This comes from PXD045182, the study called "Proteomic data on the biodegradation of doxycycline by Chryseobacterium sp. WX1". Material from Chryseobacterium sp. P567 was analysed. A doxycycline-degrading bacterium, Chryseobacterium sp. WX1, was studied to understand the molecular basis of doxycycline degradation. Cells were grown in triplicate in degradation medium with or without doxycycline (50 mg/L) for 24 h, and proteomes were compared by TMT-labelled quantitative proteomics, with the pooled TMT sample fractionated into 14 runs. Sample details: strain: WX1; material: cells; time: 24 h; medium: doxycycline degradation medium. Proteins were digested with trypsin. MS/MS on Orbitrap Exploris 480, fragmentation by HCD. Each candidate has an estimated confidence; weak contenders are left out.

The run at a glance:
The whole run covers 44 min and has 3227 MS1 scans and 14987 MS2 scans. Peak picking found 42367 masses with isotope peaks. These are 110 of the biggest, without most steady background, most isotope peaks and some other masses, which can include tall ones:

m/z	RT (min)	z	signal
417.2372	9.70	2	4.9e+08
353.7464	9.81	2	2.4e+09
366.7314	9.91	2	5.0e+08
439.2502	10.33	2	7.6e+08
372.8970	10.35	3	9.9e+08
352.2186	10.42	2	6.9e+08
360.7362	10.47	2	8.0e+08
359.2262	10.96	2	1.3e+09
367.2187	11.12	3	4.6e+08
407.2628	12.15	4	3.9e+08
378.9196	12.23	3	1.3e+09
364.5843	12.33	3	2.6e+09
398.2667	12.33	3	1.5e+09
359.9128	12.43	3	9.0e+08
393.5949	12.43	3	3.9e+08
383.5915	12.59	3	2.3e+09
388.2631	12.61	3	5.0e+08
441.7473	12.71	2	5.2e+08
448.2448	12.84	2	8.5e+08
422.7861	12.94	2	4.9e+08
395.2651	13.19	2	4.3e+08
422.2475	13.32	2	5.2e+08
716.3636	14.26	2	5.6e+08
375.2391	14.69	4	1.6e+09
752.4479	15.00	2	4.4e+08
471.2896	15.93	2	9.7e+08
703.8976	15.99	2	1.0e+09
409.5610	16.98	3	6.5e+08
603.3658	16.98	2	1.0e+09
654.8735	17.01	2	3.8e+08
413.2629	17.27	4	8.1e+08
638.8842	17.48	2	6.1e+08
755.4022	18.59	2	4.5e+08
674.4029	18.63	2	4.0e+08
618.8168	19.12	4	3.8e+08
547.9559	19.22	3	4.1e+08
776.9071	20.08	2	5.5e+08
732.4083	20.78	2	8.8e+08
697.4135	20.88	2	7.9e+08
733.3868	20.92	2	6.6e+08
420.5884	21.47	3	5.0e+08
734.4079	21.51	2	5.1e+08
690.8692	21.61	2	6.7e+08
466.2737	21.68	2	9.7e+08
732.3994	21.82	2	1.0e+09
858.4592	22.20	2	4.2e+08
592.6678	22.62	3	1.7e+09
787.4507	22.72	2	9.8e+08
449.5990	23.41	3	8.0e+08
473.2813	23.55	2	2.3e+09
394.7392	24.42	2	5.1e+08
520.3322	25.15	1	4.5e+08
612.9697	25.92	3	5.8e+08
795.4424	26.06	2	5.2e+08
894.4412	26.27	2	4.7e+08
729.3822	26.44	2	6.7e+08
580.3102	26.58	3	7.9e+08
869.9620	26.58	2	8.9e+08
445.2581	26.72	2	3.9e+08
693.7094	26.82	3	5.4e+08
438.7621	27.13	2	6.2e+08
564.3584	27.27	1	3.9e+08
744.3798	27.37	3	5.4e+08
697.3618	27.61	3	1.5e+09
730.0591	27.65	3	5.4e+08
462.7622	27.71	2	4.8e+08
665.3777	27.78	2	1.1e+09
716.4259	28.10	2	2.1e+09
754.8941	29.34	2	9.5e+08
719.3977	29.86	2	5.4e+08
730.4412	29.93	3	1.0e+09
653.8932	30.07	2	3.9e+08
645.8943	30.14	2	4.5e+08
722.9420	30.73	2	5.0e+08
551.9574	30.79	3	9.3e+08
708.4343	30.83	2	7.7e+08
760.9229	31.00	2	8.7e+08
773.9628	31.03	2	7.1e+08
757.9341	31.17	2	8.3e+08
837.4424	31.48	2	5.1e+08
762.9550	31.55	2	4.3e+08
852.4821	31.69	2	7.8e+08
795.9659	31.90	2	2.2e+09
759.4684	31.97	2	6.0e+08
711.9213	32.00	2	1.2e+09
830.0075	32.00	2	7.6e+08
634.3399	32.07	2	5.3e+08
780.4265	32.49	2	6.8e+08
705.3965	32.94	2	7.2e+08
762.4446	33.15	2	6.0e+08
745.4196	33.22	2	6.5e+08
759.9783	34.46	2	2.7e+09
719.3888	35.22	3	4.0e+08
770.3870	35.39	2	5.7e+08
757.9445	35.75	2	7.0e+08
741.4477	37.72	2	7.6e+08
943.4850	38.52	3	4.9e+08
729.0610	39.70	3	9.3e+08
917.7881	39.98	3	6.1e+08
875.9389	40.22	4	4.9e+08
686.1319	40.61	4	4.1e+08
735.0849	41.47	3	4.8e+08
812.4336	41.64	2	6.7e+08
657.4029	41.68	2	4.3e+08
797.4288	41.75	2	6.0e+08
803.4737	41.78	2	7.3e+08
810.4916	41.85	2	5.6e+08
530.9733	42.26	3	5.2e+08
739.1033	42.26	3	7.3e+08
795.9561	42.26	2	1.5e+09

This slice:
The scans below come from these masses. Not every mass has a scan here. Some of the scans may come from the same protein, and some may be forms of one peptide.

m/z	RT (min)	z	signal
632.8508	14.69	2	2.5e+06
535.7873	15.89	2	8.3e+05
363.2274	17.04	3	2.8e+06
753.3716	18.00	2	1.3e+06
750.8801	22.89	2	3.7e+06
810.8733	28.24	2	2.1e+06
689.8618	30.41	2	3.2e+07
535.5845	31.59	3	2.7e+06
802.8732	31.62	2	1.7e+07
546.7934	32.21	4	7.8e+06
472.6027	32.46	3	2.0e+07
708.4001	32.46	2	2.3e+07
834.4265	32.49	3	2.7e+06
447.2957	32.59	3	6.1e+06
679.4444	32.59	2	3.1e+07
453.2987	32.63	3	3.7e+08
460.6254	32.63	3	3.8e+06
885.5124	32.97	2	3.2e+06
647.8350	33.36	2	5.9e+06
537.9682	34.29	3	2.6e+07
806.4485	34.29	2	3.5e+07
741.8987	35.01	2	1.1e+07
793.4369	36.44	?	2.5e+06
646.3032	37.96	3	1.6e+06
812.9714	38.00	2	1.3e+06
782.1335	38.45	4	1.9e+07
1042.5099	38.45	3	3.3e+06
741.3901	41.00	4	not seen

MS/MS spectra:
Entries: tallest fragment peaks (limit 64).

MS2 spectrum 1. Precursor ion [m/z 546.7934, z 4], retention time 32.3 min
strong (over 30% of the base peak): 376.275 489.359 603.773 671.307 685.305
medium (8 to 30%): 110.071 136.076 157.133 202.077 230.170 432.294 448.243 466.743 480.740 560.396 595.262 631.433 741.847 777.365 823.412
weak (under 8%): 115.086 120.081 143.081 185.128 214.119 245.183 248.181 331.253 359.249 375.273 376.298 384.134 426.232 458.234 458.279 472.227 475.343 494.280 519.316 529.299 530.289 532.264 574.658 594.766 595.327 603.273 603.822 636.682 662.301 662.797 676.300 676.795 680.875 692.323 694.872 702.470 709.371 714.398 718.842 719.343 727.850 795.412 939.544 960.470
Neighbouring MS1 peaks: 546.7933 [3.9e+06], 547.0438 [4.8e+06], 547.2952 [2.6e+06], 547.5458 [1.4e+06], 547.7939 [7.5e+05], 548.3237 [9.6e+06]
Potential peptides:
1. [TMT6plex]-TYTNNHMDYIAAAIK[TMT6plex]: 99%
Protein: a variant or close relative of Tryptophanase (EU348_13760, A0A411DPA8, Chryseobacterium indologenes)
Peak labels: b8²⁺ = 603.773, y1 = 376.275, b9²⁺ = 685.305, y2 = 489.359, imm(H) = 110.071, y3 = 560.396, b5 = 823.412, b6²⁺ = 480.740, b10²⁺ = 741.847, b8-NH3²⁺ = 595.262, y4 = 631.433, whole tag = 230.170, imm(Y) = 136.076, int. IA-CO = 157.133, b11²⁺ = 777.365, y5 = 702.470, int. AA-CO = 115.086, int. AA = 143.081, y2²⁺ = 245.183, b4 = 709.371, b6 = 960.470, b9-NH3²⁺ = 676.795, b8-H2O²⁺ = 594.766, b6-NH3²⁺ = 472.227, int. HMD = 384.134, y12²⁺ = 795.412, y1-NH3 = 359.249, int. IA = 185.128, b9-H2O²⁺ = 676.300, b2 = 494.280, b3 = 595.327, int. AAA = 214.119

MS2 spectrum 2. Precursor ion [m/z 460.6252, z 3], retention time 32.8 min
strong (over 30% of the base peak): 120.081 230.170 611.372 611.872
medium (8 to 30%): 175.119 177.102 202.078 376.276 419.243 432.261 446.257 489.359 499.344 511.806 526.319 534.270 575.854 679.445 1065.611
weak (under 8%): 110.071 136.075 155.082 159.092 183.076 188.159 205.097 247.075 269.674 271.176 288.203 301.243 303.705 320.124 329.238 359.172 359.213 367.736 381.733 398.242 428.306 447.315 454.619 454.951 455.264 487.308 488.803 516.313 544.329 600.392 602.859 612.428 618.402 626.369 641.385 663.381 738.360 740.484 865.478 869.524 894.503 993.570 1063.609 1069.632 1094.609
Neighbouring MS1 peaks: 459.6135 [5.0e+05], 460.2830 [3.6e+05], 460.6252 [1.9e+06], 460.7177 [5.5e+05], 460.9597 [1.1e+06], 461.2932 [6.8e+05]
Potential peptides:
1. [TMT6plex]-VVAIQEIK[TMT6plex] plus a sodium ion in place of a proton (+21.982 Da), site not determined: 90%
Protein: Large ribosomal subunit protein uL10 (rplJ, A0A411DI83, Chryseobacterium indologenes)
Peak labels: whole tag = 230.170, y1 = 376.276, y5-H2O²⁺ = 432.261, y2 = 489.359, y7²⁺ = 526.319, b3 = 499.344, b1 = 329.238, precursor-NH3³⁺ = 454.951, precursor-H2O³⁺ = 454.619, b2 = 428.306, a1 = 301.243, b4 = 612.428, b5 = 740.484

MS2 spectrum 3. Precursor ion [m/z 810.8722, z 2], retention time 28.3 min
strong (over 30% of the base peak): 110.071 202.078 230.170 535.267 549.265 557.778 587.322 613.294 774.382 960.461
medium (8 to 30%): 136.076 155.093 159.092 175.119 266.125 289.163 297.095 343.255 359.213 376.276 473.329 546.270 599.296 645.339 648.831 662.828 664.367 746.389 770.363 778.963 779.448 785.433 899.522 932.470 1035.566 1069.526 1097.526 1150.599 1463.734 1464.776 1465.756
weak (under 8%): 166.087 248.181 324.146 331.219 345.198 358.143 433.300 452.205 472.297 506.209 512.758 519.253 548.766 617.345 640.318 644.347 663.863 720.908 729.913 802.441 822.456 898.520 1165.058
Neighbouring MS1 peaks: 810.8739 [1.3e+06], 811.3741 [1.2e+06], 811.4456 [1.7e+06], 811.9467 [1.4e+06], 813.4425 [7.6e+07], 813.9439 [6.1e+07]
Potential peptides:
1. [TMT6plex]-DNSVEWHQVM[Oxidation]M: 98%
Protein: NifU family protein (EU348_05985, A0A411DK67, Chryseobacterium indologenes)
Peak labels: b5 = 774.382, imm(H) = 110.071, b6 = 960.461, b8²⁺ = 613.294, whole tag = 230.170, b7²⁺ = 549.265, imm(W) = 159.092, b4 = 645.339, a6 = 932.470, b7 = 1097.526, y2 = 297.095, b9²⁺ = 662.828, b3 = 546.270, a7 = 1069.526, a5 = 746.389, b1 = 345.198, int. WHQ = 452.205, y4-H2O = 506.209, a4 = 617.345

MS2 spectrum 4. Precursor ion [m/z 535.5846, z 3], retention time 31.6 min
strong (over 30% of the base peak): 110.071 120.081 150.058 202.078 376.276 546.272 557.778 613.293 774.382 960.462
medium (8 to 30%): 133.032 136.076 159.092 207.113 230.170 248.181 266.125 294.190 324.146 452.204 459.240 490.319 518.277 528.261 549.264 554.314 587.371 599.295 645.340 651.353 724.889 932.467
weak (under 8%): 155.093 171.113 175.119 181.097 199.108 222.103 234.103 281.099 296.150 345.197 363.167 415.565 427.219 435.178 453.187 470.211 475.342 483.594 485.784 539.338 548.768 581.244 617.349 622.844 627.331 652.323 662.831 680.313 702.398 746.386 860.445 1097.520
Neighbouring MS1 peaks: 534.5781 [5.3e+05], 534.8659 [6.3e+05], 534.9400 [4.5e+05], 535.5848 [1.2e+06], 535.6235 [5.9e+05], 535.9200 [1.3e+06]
Relative to scan 3, this peptide measures about 16.00 Da lighter. The peaks in common include scan 3's b3, b4, b5, b6, b7, b7²⁺, b8²⁺ and b9²⁺. Shifted by that mass: that scan's y2 to 281.099.
Potential peptides:
1. [TMT6plex]-DNSVEWHQVMM: 99%
Protein: NifU family protein (EU348_05985, A0A411DK67, Chryseobacterium indologenes)
Peak labels: imm(H) = 110.071, b5 = 774.382, b8²⁺ = 613.293, y1 = 150.058, b6 = 960.462, b3 = 546.272, b7²⁺ = 549.264, whole tag = 230.170, imm(W) = 159.092, b4 = 645.340, int. HQ = 266.125, b2 = 459.240, a3 = 518.277, b3-H2O = 528.261, int. WH = 324.146, a6 = 932.467, int. WHQ = 452.204, int. EWH = 453.187, y2 = 281.099, b7 = 1097.520, int. EWHQ = 581.244, b1 = 345.197, a4 = 617.349, b9²⁺ = 662.831, a5 = 746.386, int. WH-CO = 296.150, int. EWH-H2O = 435.178, b4-H2O = 627.331

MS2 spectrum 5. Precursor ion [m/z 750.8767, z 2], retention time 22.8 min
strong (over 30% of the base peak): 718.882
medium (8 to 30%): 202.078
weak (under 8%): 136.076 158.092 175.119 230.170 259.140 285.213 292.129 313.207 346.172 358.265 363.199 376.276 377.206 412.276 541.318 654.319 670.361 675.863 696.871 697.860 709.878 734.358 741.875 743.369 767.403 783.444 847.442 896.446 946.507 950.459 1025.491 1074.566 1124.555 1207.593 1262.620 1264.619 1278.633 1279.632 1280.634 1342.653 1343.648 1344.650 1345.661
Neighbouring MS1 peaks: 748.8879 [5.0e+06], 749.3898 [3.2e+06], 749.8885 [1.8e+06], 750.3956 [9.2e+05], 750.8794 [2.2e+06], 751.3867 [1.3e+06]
Potential peptides:
1. [TMT6plex]-M[Oxidation]VEEIYQSTR: 90%
Protein: Tryptophanase (EU348_13760, A0A411DPA8, Chryseobacterium indologenes)
Peak labels: precursor-CH4SO²⁺ = 718.882, whole tag = 230.170, b4-CH4SO = 670.361, b5-CH4SO = 783.444, y1 = 175.119, imm(Y) = 136.076, b6-CH4SO = 946.507, b8-H2O = 1207.593, y9 = 1124.555, y8 = 1025.491, y6 = 767.403, y7 = 896.446, b3-CH4SO = 541.318, b5 = 847.442, b4 = 734.358, b7-CH4SO = 1074.566, y2-NH3 = 259.140, b2-CH4SO = 412.276, y5 = 654.319, precursor-H2O²⁺ = 741.875, y3-NH3 = 346.172, b1 = 377.206, y1-NH3 = 158.092, y3 = 363.199

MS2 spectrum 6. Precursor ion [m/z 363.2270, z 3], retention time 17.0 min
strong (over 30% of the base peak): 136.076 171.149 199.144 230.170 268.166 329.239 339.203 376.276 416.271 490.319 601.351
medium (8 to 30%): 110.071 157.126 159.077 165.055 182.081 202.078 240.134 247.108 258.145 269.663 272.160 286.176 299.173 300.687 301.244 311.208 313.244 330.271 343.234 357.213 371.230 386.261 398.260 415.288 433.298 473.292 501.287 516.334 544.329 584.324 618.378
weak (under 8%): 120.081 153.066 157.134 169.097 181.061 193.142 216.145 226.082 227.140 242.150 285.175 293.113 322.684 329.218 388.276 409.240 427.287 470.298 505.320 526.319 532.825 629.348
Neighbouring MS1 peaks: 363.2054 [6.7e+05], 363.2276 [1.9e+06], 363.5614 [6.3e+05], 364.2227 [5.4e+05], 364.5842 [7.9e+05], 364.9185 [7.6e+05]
Potential peptides:
1. VVSALQNK[TMT6plex]: 99%
Protein: Large ribosomal subunit protein uL10 (rplJ, A0A411DI83, Chryseobacterium indologenes)
Peak labels: y2 = 490.319, whole tag = 230.170, y1 = 376.276, a2 = 171.149, b2 = 199.144, y3-NH3 = 601.351, b4-H2O = 339.203, b3-H2O = 268.166, y2-NH3 = 473.292, b3 = 286.176, y3 = 618.378, int. VSA-H2O = 240.134, int. SAL = 272.160, b4 = 357.213, int. VSAL = 371.230, int. SA = 159.077, int. VSA = 258.145, int. LQ = 242.150, b5 = 470.298, a4 = 329.218

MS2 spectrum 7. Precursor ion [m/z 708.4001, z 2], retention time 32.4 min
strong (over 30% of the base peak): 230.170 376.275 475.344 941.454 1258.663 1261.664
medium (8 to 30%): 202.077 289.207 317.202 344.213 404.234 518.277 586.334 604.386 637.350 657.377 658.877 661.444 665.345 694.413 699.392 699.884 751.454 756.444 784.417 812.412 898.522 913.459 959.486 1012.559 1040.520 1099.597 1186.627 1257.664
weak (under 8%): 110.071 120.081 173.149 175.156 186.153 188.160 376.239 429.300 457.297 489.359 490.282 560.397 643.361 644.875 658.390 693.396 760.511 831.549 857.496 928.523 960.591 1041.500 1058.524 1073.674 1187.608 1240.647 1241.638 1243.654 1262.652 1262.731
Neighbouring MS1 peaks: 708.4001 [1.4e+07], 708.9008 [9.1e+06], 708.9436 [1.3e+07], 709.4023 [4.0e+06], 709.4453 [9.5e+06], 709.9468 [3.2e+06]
Potential peptides:
1. [TMT6plex]-SSNFFEVK[TMT6plex]: 99%
Protein: YceI family protein (EU348_16195, A0A411DQM5, Chryseobacterium indologenes)
Peak labels: whole tag = 230.170, y1 = 376.275, b6 = 941.454, y2 = 475.344, b4 = 665.345, y4 = 751.454, precursor-NH3²⁺ = 699.884, b7 = 1040.520, b3 = 518.277, b5 = 812.412, b1 = 317.202, a4 = 637.350, y3 = 604.386, precursor-H2O²⁺ = 699.392, y5 = 898.522, y7 = 1099.597, b2 = 404.234, y6 = 1012.559, a6 = 913.459, a1 = 289.207, a5 = 784.417, a3 = 490.282, imm(F) = 120.081, a2 = 376.239

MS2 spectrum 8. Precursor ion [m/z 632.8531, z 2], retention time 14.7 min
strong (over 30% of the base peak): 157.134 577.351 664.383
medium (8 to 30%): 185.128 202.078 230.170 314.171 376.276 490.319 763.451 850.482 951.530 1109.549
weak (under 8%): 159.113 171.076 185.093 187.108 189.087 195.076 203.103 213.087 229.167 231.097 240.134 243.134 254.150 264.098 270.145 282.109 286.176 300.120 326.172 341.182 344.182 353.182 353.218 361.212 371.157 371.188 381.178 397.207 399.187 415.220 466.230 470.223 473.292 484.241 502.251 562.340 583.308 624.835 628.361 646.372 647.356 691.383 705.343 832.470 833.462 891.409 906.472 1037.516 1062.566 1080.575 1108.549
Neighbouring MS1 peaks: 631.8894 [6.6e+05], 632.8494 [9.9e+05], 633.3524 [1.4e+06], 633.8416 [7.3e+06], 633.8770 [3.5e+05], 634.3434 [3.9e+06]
Potential peptides:
1. ALETSVSSNK[TMT6plex]: 99%
Protein: S-adenosylmethionine:tRNA ribosyltransferase-isomerase (queA, A0A1Z3W2J3, Chryseobacterium indologenes)
Peak labels: y4 = 664.383, a2 = 157.134, y3 = 577.351, b2 = 185.128, y5 = 763.451, y6 = 850.482, whole tag = 230.170, y7 = 951.530, y2 = 490.319, y1 = 376.276, b3 = 314.171, int. ET-H2O = 213.087, b5-H2O = 484.241, int. LE = 243.134, y8 = 1080.575, int. SV-CO = 159.113, y4-H2O = 646.372, int. ET = 231.097, y4-NH3 = 647.356, int. LET-H2O = 326.172, b4 = 415.220, int. TS = 189.087, y8-H2O = 1062.566, b4-H2O = 397.207, y6-H2O = 832.470, int. TS-H2O = 171.076, int. SV = 187.108, y2-NH3 = 473.292, int. ET-CO = 203.103, int. LET = 344.182, b6-H2O = 583.308, b5 = 502.251, a3 = 286.176, y6-NH3 = 833.462

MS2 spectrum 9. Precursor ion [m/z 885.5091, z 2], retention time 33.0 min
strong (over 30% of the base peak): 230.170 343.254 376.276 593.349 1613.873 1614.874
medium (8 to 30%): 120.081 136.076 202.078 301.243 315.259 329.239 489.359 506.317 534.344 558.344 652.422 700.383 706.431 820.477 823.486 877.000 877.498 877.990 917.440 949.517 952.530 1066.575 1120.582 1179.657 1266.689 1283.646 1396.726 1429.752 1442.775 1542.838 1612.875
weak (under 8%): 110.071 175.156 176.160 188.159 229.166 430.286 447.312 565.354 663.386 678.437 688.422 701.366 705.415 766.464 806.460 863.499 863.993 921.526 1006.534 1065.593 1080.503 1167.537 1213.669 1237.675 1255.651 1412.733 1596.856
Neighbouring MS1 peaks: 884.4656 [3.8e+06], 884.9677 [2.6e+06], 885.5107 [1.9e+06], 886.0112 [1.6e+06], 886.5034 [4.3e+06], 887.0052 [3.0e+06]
Potential peptides:
1. [TMT6plex]-VTQFTTSIESAK[TMT6plex]: 99%
Protein: YceI family protein (EU348_16195, A0A411DQM5, Chryseobacterium indologenes)
Peak labels: whole tag = 230.170, y1 = 376.276, b1 = 329.239, b3 = 558.344, a1 = 301.243, y3 = 534.344, imm(F) = 120.081, b2 = 430.286, y8 = 1065.593, y4 = 663.386, y6 = 863.499, b4 = 705.415, y2 = 447.312, b5 = 806.460

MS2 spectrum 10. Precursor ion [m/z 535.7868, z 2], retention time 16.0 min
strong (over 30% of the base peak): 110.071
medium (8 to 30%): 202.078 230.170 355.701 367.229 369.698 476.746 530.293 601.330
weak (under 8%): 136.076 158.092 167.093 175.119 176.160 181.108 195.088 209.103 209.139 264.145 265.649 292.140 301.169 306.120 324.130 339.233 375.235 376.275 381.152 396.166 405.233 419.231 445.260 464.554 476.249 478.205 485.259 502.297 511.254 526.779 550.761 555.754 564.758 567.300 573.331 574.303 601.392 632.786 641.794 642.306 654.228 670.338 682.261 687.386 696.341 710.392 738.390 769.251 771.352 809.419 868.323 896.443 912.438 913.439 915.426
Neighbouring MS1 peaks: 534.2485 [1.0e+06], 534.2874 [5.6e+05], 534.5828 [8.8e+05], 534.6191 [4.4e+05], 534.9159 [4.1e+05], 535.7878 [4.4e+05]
Potential peptides:
1. [TMT6plex]-SSYELSR: 35%
2. something else: 65%
Protein: ATP-grasp domain-containing protein (CRDW_13050, A0ABN7CBY7, Chryseobacterium gambrini), if the peptide is right
Peak labels: whole tag = 230.170, imm(Y) = 136.076, y1 = 175.119, b4 = 696.341, y3 = 375.235, y1-NH3 = 158.092, b5 = 809.419, precursor-H2O²⁺ = 526.779, b3 = 567.300, b6 = 896.443

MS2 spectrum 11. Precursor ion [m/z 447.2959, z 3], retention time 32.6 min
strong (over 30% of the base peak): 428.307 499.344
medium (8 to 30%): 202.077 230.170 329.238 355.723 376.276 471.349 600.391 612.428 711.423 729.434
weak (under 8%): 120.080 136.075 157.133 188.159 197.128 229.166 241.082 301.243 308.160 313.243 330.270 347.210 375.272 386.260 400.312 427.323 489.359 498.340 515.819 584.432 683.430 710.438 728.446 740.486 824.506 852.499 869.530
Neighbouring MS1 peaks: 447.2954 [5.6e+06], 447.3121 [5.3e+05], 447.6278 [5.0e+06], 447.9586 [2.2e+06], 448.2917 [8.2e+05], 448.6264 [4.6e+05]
Against scan 2, the neutral mass is about 39.99 Da lighter. Recurring here: that scan's b1, b2, b3, b4, b5, y1 and y2.
Potential peptides:
1. [TMT6plex]-VVAIQE[Dehydrated]IK[TMT6plex]: 80%
2. something else: 20%
Protein: Large ribosomal subunit protein uL10 (rplJ, A0A411DI83, Chryseobacterium indologenes), if the peptide is right
Peak labels: b3 = 499.344, b2 = 428.307, y1 = 376.276, whole tag = 230.170, y4-NH3 = 711.423, y3 = 600.391, b1 = 329.238, b4 = 612.428, y4-H2O²⁺ = 355.723, a3 = 471.349, a1 = 301.243, y2 = 489.359, a2 = 400.312, a4 = 584.432, y4-H2O = 710.438, y4 = 728.446, y5-NH3 = 824.506, b5 = 740.486

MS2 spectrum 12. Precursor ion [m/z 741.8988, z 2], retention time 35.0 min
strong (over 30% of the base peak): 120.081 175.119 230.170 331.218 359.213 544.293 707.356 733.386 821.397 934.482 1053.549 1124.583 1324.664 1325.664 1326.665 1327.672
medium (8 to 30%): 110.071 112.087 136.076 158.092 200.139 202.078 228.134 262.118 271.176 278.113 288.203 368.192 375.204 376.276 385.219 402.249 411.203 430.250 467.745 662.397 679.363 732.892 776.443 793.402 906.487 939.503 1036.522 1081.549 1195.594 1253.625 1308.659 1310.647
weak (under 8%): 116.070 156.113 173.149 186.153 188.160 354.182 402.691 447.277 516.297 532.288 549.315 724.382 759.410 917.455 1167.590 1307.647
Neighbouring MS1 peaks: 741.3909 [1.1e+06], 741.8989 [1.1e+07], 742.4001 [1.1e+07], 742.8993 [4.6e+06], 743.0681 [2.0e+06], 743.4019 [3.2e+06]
Potential peptides:
1. [TMT6plex]-EANYNLFNLR: 99%
Protein: Tryptophanase (EU348_13760, A0A411DPA8, Chryseobacterium indologenes)
Peak labels: b5 = 821.397, y1 = 175.119, whole tag = 230.170, y9 = 1124.583, b6 = 934.482, imm(F) = 120.081, b1 = 359.213, b3 = 544.293, precursor-NH3²⁺ = 733.386, b4 = 707.356, a1 = 331.218, y8 = 1053.549, b8 = 1195.594, b2 = 430.250, b7 = 1081.549, imm(Y) = 136.076, y3-NH3 = 385.219, y7 = 939.503, y2-NH3 = 271.176, y6 = 776.443, a6 = 906.487, y1-NH3 = 158.092, a4 = 679.363, y2 = 288.203, precursor-H2O²⁺ = 732.892, int. NL-CO = 200.139, y3 = 402.249, y5 = 662.397, a5 = 793.402, int. NL = 228.134, imm(R-NH3) = 112.087, int. FN = 262.118, int. NY = 278.113, y8-NH3 = 1036.522, int. NLF = 375.204, y4 = 549.315, y6-NH3 = 759.410, b6-NH3 = 917.455, y4-NH3 = 532.288, a3 = 516.297

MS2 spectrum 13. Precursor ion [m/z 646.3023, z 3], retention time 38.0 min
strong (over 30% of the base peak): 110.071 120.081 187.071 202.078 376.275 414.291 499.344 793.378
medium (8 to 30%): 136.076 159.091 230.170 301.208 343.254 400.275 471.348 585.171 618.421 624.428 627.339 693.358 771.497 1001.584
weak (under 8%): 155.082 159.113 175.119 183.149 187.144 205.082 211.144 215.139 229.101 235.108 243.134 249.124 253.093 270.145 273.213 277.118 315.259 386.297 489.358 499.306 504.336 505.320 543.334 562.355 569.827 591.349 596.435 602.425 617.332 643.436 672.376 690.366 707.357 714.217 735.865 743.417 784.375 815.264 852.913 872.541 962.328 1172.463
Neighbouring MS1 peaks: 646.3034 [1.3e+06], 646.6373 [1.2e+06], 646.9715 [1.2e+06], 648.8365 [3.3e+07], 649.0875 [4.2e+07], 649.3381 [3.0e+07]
Potential peptides:
1. [TMT6plex]-ALPLFTEHDC[Carbamidomethyl]GDFEG: 99%
Protein: Copper resistance protein NlpE (EU348_11000, A0A411DMS9, Chryseobacterium indologenes)
Peak labels: imm(F) = 120.081, b12²⁺ = 793.378, b2 = 414.291, y2-H2O = 187.071, imm(H) = 110.071, whole tag = 230.170, b7 = 1001.584, b4 = 624.428, b9²⁺ = 627.339, b1 = 301.208, b5 = 771.497, b6 = 872.541, b8²⁺ = 569.827, int. HD = 253.093, b10²⁺ = 707.357, b11²⁺ = 735.865, int. FE = 277.118, int. LP-CO = 183.149, b12-H2O²⁺ = 784.375, a2 = 386.297, a1 = 273.213, a4 = 596.435, y2 = 205.082, int. LP = 211.144, int. FT = 249.124

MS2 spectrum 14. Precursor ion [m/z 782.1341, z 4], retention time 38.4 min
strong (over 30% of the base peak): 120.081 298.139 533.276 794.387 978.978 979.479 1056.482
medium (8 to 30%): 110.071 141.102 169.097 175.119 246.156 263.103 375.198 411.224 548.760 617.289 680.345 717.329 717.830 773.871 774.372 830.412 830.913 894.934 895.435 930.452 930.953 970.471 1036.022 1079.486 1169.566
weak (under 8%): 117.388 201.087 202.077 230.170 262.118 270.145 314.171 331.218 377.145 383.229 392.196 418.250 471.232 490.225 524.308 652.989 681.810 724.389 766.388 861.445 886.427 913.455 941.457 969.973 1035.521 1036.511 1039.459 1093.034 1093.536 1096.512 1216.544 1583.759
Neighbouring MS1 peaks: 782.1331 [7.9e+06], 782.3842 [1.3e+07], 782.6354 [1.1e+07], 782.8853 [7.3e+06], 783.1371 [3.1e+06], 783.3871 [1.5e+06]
Potential peptides:
1. [TMT6plex]-TSDFNFDLPAELLAEHPSEHRDEAR: 99%
Protein: S-adenosylmethionine:tRNA ribosyltransferase-isomerase (queA, A0A1Z3W2J3, Chryseobacterium indologenes)
Peak labels: y17²⁺ isotope = 979.479, imm(F) = 120.081, b7 = 1056.482, b5 = 794.387, b3 = 533.276, y17²⁺ = 978.978, int. PAE = 298.139, b4 = 680.345, y13²⁺ isotope = 774.372, y16²⁺ isotope = 930.953, y12²⁺ isotope = 717.830, y2 = 246.156, y14²⁺ isotope = 830.913, y12²⁺ = 717.329, int. PA = 169.097, y15²⁺ isotope = 895.435, y13²⁺ = 773.871, y10²⁺ = 617.289, b8 = 1169.566, int. PA-CO = 141.102, y16²⁺ = 930.452, y14²⁺ = 830.412, y3 = 375.198, int. LPAE = 411.224, y15²⁺ = 894.934, int. DF = 263.103, y1 = 175.119, y9-NH3 = 1079.486, y17-NH3²⁺ = 970.471, y18²⁺ isotope = 1036.022, y9²⁺ = 548.760, imm(H) = 110.071, y19²⁺ isotope = 1093.536, y11²⁺ = 681.810, int. FN = 262.118, y15-NH3²⁺ = 886.427, y9 = 1096.512, b7-NH3 = 1039.459, a5 = 766.388, y4 = 490.225, y18²⁺ = 1035.521, y17³⁺ = 652.989, int. PAELL = 524.308, b6 = 941.457, b1 = 331.218, y17-H2O²⁺ = 969.973, int. AEL = 314.171, int. DFN = 377.145, y19²⁺ = 1093.034, whole tag = 230.170, y6²⁺ = 392.196, b2 = 418.250, int. AE = 201.087, a6 = 913.455, y10-NH3 = 1216.544

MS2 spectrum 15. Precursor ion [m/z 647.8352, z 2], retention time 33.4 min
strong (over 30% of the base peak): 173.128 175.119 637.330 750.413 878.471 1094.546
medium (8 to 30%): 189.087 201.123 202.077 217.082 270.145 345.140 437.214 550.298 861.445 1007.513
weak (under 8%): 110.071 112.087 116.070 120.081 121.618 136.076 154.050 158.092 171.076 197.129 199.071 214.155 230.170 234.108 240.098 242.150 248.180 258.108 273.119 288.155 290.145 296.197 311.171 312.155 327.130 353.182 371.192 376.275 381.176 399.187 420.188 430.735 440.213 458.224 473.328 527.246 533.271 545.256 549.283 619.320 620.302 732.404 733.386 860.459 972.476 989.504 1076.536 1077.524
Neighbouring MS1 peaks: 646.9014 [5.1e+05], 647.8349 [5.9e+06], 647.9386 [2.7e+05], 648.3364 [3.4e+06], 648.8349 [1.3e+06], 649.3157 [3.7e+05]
Potential peptides:
1. SLSEQLSLFDR: 99%
Protein: Esterase family protein (EU348_10560, A0A411DMK2, Chryseobacterium indologenes)
Peak labels: a2 = 173.128, y9 = 1094.546, y5 = 637.330, y6 = 750.413, y1 = 175.119, y7 = 878.471, b2 = 201.123, y8 = 1007.513, int. SE = 217.082, y3 = 437.214, y7-NH3 = 861.445, y4 = 550.298, int. SE-CO = 189.087, int. SEQ = 345.140, b3-H2O = 270.145, b3 = 288.155, y2 = 290.145, y3-NH3 = 420.188, y7-H2O²⁺ = 430.735, imm(F) = 120.081, b4-H2O = 399.187, int. SE-H2O = 199.071, y9-H2O = 1076.536, y9-NH3 = 1077.524, int. EQ-H2O = 240.098, y7-H2O = 860.459, int. SEQ-H2O = 327.130, y2-NH3 = 273.119, int. EQ = 258.108, y8-H2O = 989.504, int. LSEQ = 458.224, int. QL = 242.150, y1-NH3 = 158.092, int. QL-CO = 214.155, int. EQL = 371.192, b5-H2O = 527.246, y6-H2O = 732.404, y5-NH3 = 620.302, int. EQL-H2O = 353.182, imm(R-NH3) = 112.087, y5-H2O = 619.320, b5 = 545.256, y4-NH3 = 533.271, y6-NH3 = 733.386

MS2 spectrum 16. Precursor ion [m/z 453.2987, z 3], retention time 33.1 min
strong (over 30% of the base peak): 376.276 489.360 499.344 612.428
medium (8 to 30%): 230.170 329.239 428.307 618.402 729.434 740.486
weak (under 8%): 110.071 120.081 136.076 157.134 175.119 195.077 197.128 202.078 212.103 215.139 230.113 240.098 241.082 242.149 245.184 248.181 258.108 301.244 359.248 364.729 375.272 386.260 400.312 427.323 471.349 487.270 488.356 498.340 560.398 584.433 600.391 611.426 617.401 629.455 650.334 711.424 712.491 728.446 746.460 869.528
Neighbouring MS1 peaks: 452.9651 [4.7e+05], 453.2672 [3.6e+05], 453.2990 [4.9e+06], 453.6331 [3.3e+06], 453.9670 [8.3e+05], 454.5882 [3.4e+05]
Against scan 2, the neutral mass is about 21.98 Da lighter. Recurring here: that scan's b1, b2, b3, b4, b5, y1 and y2.
Potential peptides:
1. [TMT6plex]-VVAIQEIK[TMT6plex]: 99%
Protein: Large ribosomal subunit protein uL10 (rplJ, A0A411DI83, Chryseobacterium indologenes)
Peak labels: b3 = 499.344, y1 = 376.276, y2 = 489.360, b4 = 612.428, b2 = 428.307, y3 = 618.402, whole tag = 230.170, b1 = 329.239, y4-NH3 = 729.434, b5 = 740.486, y4-H2O²⁺ = 364.729, y3-H2O = 600.391, a3 = 471.349, b6 = 869.528, y4 = 746.460, a1 = 301.244, a4 = 584.433, int. QE = 258.108, int. QE-H2O = 240.098, a2 = 400.312, int. IQ = 242.149, y2²⁺ = 245.184, int. QE-CO = 230.113, y1-NH3 = 359.248, y4-H2O = 728.446, a5 = 712.491

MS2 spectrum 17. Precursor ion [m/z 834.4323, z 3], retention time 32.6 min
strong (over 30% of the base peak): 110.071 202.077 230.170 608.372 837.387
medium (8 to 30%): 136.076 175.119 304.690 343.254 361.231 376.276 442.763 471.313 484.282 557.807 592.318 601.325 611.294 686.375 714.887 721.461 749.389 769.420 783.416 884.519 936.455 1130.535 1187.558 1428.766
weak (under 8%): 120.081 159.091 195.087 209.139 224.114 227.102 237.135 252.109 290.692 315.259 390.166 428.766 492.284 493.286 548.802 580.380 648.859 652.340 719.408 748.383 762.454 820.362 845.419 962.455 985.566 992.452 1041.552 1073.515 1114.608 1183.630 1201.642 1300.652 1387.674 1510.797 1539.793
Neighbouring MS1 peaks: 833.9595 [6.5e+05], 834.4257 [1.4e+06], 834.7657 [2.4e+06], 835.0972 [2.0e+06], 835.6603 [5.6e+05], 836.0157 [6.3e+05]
Potential peptides:
1. [TMT6plex]-IQHLYTESLGGHVPEYWSR: 99%
Protein: Esterase family protein (EU348_10560, A0A411DMK2, Chryseobacterium indologenes)
Peak labels: y6 = 837.387, imm(H) = 110.071, b3 = 608.372, whole tag = 230.170, b3²⁺ = 304.690, y10 = 1187.558, y7 = 936.455, b8-H2O²⁺ = 592.318, b6-H2O²⁺ = 484.282, b4 = 721.461, b4²⁺ = 361.231, b2 = 471.313, b11 = 1428.766, y4 = 611.294, b8²⁺ = 601.325, b5²⁺ = 442.763, b5 = 884.519, y1 = 175.119, b12²⁺ = 783.416, imm(Y) = 136.076, b1 = 343.254, b10²⁺ = 686.375, y9 = 1130.535, b11²⁺ = 714.887, b7²⁺ = 557.807, int. GH = 195.087, int. HV-CO = 209.139, int. GGH = 252.109, b6²⁺ = 493.286, b7 = 1114.608, y8 = 1073.515, imm(W) = 159.091, b7-H2O²⁺ = 548.802, int. PEY = 390.166, a1 = 315.259, b8 = 1201.642, y12 = 1387.674, b8-H2O = 1183.630, y6-NH3 = 820.362, y11 = 1300.652, b6 = 985.566, int. PE = 227.102, int. HV = 237.135, a3 = 580.380, b9-H2O²⁺ = 648.859

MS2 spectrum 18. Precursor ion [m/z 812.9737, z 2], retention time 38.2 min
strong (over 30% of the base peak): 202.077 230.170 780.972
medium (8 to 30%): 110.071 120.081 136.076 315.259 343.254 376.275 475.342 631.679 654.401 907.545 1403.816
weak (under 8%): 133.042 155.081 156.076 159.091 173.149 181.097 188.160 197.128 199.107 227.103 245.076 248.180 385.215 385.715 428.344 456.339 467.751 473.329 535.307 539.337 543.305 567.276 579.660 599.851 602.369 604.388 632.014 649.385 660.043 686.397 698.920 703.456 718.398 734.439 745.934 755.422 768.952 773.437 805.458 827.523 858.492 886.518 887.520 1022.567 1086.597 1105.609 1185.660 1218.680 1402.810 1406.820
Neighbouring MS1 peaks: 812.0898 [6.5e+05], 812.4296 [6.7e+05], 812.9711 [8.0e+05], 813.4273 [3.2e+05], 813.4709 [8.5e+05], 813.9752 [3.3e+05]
Potential peptides:
1. [TMT6plex]-LLM[Oxidation]DGFVEVK[TMT6plex]: 99%
Protein: NifU family protein (EU348_05985, A0A411DK67, Chryseobacterium indologenes)
Peak labels: precursor-CH4SO²⁺ = 780.972, whole tag = 230.170, y1 = 376.275, b1 = 343.254, y6 = 907.545, b4-CH4SO = 654.401, a1 = 315.259, y2 = 475.342, imm(F) = 120.081, b8-CH4SO = 1086.597, y8-CH4SO = 1105.609, b2 = 456.339, y3 = 604.388, y7 = 1022.567, b6-CH4SO = 858.492, y4 = 703.456, b4 = 718.398, a2 = 428.344

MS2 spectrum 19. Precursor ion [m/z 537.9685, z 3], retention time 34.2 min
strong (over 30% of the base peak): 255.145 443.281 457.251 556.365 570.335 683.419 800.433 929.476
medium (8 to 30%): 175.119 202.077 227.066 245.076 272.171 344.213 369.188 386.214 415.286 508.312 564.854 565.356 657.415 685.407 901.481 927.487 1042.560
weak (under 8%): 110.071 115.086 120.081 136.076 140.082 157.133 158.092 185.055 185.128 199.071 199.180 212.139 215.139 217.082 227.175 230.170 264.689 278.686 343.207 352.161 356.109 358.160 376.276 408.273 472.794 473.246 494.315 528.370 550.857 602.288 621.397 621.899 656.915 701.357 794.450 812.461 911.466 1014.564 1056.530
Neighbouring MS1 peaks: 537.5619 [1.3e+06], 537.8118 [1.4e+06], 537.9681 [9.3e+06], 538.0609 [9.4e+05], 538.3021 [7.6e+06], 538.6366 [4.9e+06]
Potential peptides:
1. [TMT6plex]-NVIEDELLANPR: 99%
Protein: NifU family protein (EU348_05985, A0A411DK67, Chryseobacterium indologenes)
Peak labels: y4 = 457.251, y5 = 570.335, b2 = 443.281, b6 = 929.476, b5 = 800.433, b3 = 556.365, y2-NH3 = 255.145, y6 = 683.419, b4 = 685.407, b1 = 344.213, int. ED = 245.076, y2 = 272.171, y3 = 386.214, a2 = 415.286, b7 = 1042.560, a6 = 901.481, y1 = 175.119, int. ED-H2O = 227.066, y8 = 927.487, y3-NH3 = 369.188, a4 = 657.415, y7 = 812.461, y9 = 1056.530, int. ED-CO = 217.082, whole tag = 230.170, int. LL-CO = 199.180, y7-H2O = 794.450, int. LA = 185.128, a3 = 528.370, b6-H2O = 911.466, int. LA-CO = 157.133, int. IED = 358.160, y1-NH3 = 158.092, int. LL = 227.175, a7 = 1014.564

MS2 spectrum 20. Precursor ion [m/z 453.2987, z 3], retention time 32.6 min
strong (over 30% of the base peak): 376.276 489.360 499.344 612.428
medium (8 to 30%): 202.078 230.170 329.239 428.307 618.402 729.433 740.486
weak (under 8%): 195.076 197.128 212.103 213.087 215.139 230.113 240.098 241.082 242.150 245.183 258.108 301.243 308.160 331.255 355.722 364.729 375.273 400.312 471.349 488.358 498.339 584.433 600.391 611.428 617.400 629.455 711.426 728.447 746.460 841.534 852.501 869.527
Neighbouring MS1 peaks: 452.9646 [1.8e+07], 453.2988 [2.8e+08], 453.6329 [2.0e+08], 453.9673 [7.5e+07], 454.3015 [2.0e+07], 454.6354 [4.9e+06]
Same precursor as scan 16. The peaks in common include that scan's b4, b5, b6, y1, y2, y2²⁺, y3 and y4.
Potential peptides:
1. [TMT6plex]-VVAIQEIK[TMT6plex]: 99%
Protein: Large ribosomal subunit protein uL10 (rplJ, A0A411DI83, Chryseobacterium indologenes)
Peak labels: b3 = 499.344, y1 = 376.276, b4 = 612.428, y2 = 489.360, y3 = 618.402, b2 = 428.307, y4-NH3 = 729.433, b1 = 329.239, whole tag = 230.170, b5 = 740.486, y4-H2O²⁺ = 364.729, a3 = 471.349, y4 = 746.460, b6 = 869.527, y3-H2O = 600.391, a4 = 584.433, a1 = 301.243, int. QE = 258.108, int. QE-H2O = 240.098, a2 = 400.312, y2²⁺ = 245.183, int. QE-CO = 230.113, y5-H2O = 841.534, y4-H2O = 728.447, b6-NH3 = 852.501, int. IQ = 242.150

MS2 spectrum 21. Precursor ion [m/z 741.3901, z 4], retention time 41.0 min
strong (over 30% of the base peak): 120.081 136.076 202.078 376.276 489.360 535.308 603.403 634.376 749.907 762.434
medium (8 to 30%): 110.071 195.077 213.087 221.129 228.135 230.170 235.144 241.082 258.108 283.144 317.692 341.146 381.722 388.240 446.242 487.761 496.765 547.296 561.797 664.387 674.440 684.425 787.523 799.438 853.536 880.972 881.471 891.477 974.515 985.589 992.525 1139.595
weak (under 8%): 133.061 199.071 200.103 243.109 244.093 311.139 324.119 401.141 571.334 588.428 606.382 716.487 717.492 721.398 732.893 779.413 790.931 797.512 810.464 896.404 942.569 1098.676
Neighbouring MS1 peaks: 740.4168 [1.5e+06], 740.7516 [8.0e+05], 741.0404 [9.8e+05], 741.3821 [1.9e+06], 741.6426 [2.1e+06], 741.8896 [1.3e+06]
Potential peptides:
1. [TMT6plex]-SAFVQETFYVGDNNLEMLANIK[TMT6plex] with an M+1 precursor: 85%
2. [TMT6plex]-SAFVQETFYVGDNN[Deamidated]LEMLANIK[TMT6plex]: 5%
3. [TMT6plex]-SAFVQETFYVGDN[Deamidated]NLEMLANIK[TMT6plex]: 5%
A deamidated peptide is hard to tell from a heavier isotope of the unmodified one.
Protein: a variant or close relative of Large ribosomal subunit protein uL10 (rplJ, A0A411DI83, Chryseobacterium indologenes)
Peak labels, taking the likeliest candidate: imm(F) = 120.081, b3 = 535.308, b4 = 634.376, y3 = 603.403, imm(Y) = 136.076, y1 = 376.276, b5 = 762.434, y2 = 489.360, b7-H2O = 974.515, y4 = 674.440, whole tag = 230.170, b6 = 891.477, b7 = 992.525, y5 = 787.523, int. AFVQ = 446.242, b2 = 388.240, int. VQ = 228.135, int. QE = 258.108, b8 = 1139.595, int. FY-CO = 283.144, a4 = 606.382, int. GDNN = 401.141, int. FY = 311.139

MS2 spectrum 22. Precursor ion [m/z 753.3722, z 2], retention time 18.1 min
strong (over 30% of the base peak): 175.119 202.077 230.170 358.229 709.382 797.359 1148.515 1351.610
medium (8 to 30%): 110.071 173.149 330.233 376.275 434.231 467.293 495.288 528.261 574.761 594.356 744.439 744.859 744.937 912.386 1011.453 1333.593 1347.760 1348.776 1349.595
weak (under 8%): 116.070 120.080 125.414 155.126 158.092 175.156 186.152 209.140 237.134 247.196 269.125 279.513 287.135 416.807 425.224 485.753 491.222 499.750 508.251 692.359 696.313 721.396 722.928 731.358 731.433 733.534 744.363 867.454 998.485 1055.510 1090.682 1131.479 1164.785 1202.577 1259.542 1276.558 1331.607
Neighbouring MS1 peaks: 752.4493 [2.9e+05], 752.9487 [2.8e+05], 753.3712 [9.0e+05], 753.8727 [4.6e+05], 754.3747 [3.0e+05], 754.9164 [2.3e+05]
Potential peptides:
1. [TMT6plex]-QHVDTGMGFER: 99%
Protein: Alanine--tRNA ligase (alaS, A0AAJ1VKA2, Chryseobacterium gambrini)
Peak labels: y7 = 797.359, whole tag = 230.170, b4 = 709.382, y1 = 175.119, b1 = 358.229, y10 = 1148.515, y8 = 912.386, b2 = 495.288, a1 = 330.233, y9 = 1011.453, b3 = 594.356, b6²⁺ = 434.231, precursor-NH3²⁺ = 744.859, b8²⁺ = 528.261, a2 = 467.293, imm(H) = 110.071, y10²⁺ = 574.761, y6 = 696.313, imm(F) = 120.080, precursor-H2O²⁺ = 744.363, b8 = 1055.510, y1-NH3 = 158.092, b6-H2O²⁺ = 425.224, y2-NH3 = 287.135, b7²⁺ = 499.750, b6 = 867.454, y4 = 508.251, b7 = 998.485, b4-NH3 = 692.359, int. HV = 237.134, y10-NH3 = 1131.479, int. HV-CO = 209.140, b9 = 1202.577, y4-NH3 = 491.222

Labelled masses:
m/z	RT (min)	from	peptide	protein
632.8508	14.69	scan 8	ALETSVSSNK[TMT6plex]	queA
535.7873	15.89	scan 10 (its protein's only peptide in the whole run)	[TMT6plex]-SSYELSR (only a guess)	ATP-grasp domain-containing protein (A0ABN7CBY7), if the peptide is right (rests on one peptide)
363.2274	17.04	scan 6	VVSALQNK[TMT6plex]	rplJ
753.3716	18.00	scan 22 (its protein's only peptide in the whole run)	[TMT6plex]-QHVDTGMGFER	alaS (rests on one peptide)
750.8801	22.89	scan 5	[TMT6plex]-M[Oxidation]VEEIYQSTR	Tryptophanase (A0A411DPA8)
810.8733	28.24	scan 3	[TMT6plex]-DNSVEWHQVM[Oxidation]M	NifU family protein (A0A411DK67)
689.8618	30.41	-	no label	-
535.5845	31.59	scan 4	[TMT6plex]-DNSVEWHQVMM	NifU family protein (A0A411DK67)
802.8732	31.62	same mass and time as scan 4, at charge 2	[TMT6plex]-DNSVEWHQVMM	NifU family protein (A0A411DK67)
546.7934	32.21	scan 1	[TMT6plex]-TYTNNHMDYIAAAIK[TMT6plex]	a variant or close relative of Tryptophanase (A0A411DPA8)
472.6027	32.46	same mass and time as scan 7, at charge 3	[TMT6plex]-SSNFFEVK[TMT6plex]	YceI family protein (A0A411DQM5)
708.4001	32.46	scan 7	[TMT6plex]-SSNFFEVK[TMT6plex]	YceI family protein (A0A411DQM5)
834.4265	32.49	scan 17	[TMT6plex]-IQHLYTESLGGHVPEYWSR	Esterase family protein (A0A411DMK2)
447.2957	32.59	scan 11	[TMT6plex]-VVAIQE[Dehydrated]IK[TMT6plex] (uncertain)	rplJ, if the peptide is right
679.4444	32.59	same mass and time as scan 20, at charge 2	[TMT6plex]-VVAIQEIK[TMT6plex]	rplJ
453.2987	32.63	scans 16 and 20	[TMT6plex]-VVAIQEIK[TMT6plex]	rplJ
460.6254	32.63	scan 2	[TMT6plex]-VVAIQEIK[TMT6plex] and a sodium ion in place of a proton (+21.982 Da), position not fixed by the fragments	rplJ
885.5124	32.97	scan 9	[TMT6plex]-VTQFTTSIESAK[TMT6plex]	YceI family protein (A0A411DQM5)
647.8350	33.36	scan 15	SLSEQLSLFDR	Esterase family protein (A0A411DMK2)
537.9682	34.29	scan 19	[TMT6plex]-NVIEDELLANPR	NifU family protein (A0A411DK67)
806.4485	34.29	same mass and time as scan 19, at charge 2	[TMT6plex]-NVIEDELLANPR	NifU family protein (A0A411DK67)
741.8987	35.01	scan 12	[TMT6plex]-EANYNLFNLR	Tryptophanase (A0A411DPA8)
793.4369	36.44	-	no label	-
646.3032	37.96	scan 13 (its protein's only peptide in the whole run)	[TMT6plex]-ALPLFTEHDC[Carbamidomethyl]GDFEG	Copper resistance protein NlpE (A0A411DMS9) (rests on one peptide)
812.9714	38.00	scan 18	[TMT6plex]-LLM[Oxidation]DGFVEVK[TMT6plex]	NifU family protein (A0A411DK67)
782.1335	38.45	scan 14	[TMT6plex]-TSDFNFDLPAELLAEHPSEHRDEAR	queA
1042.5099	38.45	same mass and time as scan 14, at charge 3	[TMT6plex]-TSDFNFDLPAELLAEHPSEHRDEAR	queA
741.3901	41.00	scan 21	[TMT6plex]-SAFVQETFYVGDNNLEMLANIK[TMT6plex] with an M+1 precursor	a variant or close relative of rplJ

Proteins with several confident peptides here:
- Scans 1, 5 and 12: 3 peptides of Tryptophanase (EU348_13760, A0A411DPA8, Chryseobacterium indologenes) or of its close relatives.
- Scans 2, 6, 16, 20 and 21: 3 peptides of Large ribosomal subunit protein uL10 (rplJ, A0A411DI83, Chryseobacterium indologenes) or of its close relatives. Scan 11 may belong here too.
- Scans 3, 4, 18 and 19: 3 peptides of NifU family protein (EU348_05985, A0A411DK67, Chryseobacterium indologenes). These scans cover residues 80-91, 121-130 and 166-176 of its 292 residues.
- Scans 7 and 9: 2 peptides of YceI family protein (EU348_16195, A0A411DQM5, Chryseobacterium indologenes). These scans cover residues 98-105 and 150-161 of its 208 residues.
- Scans 8 and 14: 2 peptides of S-adenosylmethionine:tRNA ribosyltransferase-isomerase (queA, A0A1Z3W2J3, Chryseobacterium indologenes). These scans cover residues 3-27 and 267-276 of its 349 residues.
- Scans 15 and 17: 2 peptides of Esterase family protein (EU348_10560, A0A411DMK2, Chryseobacterium indologenes). These scans cover residues 237-266 of its 270 residues.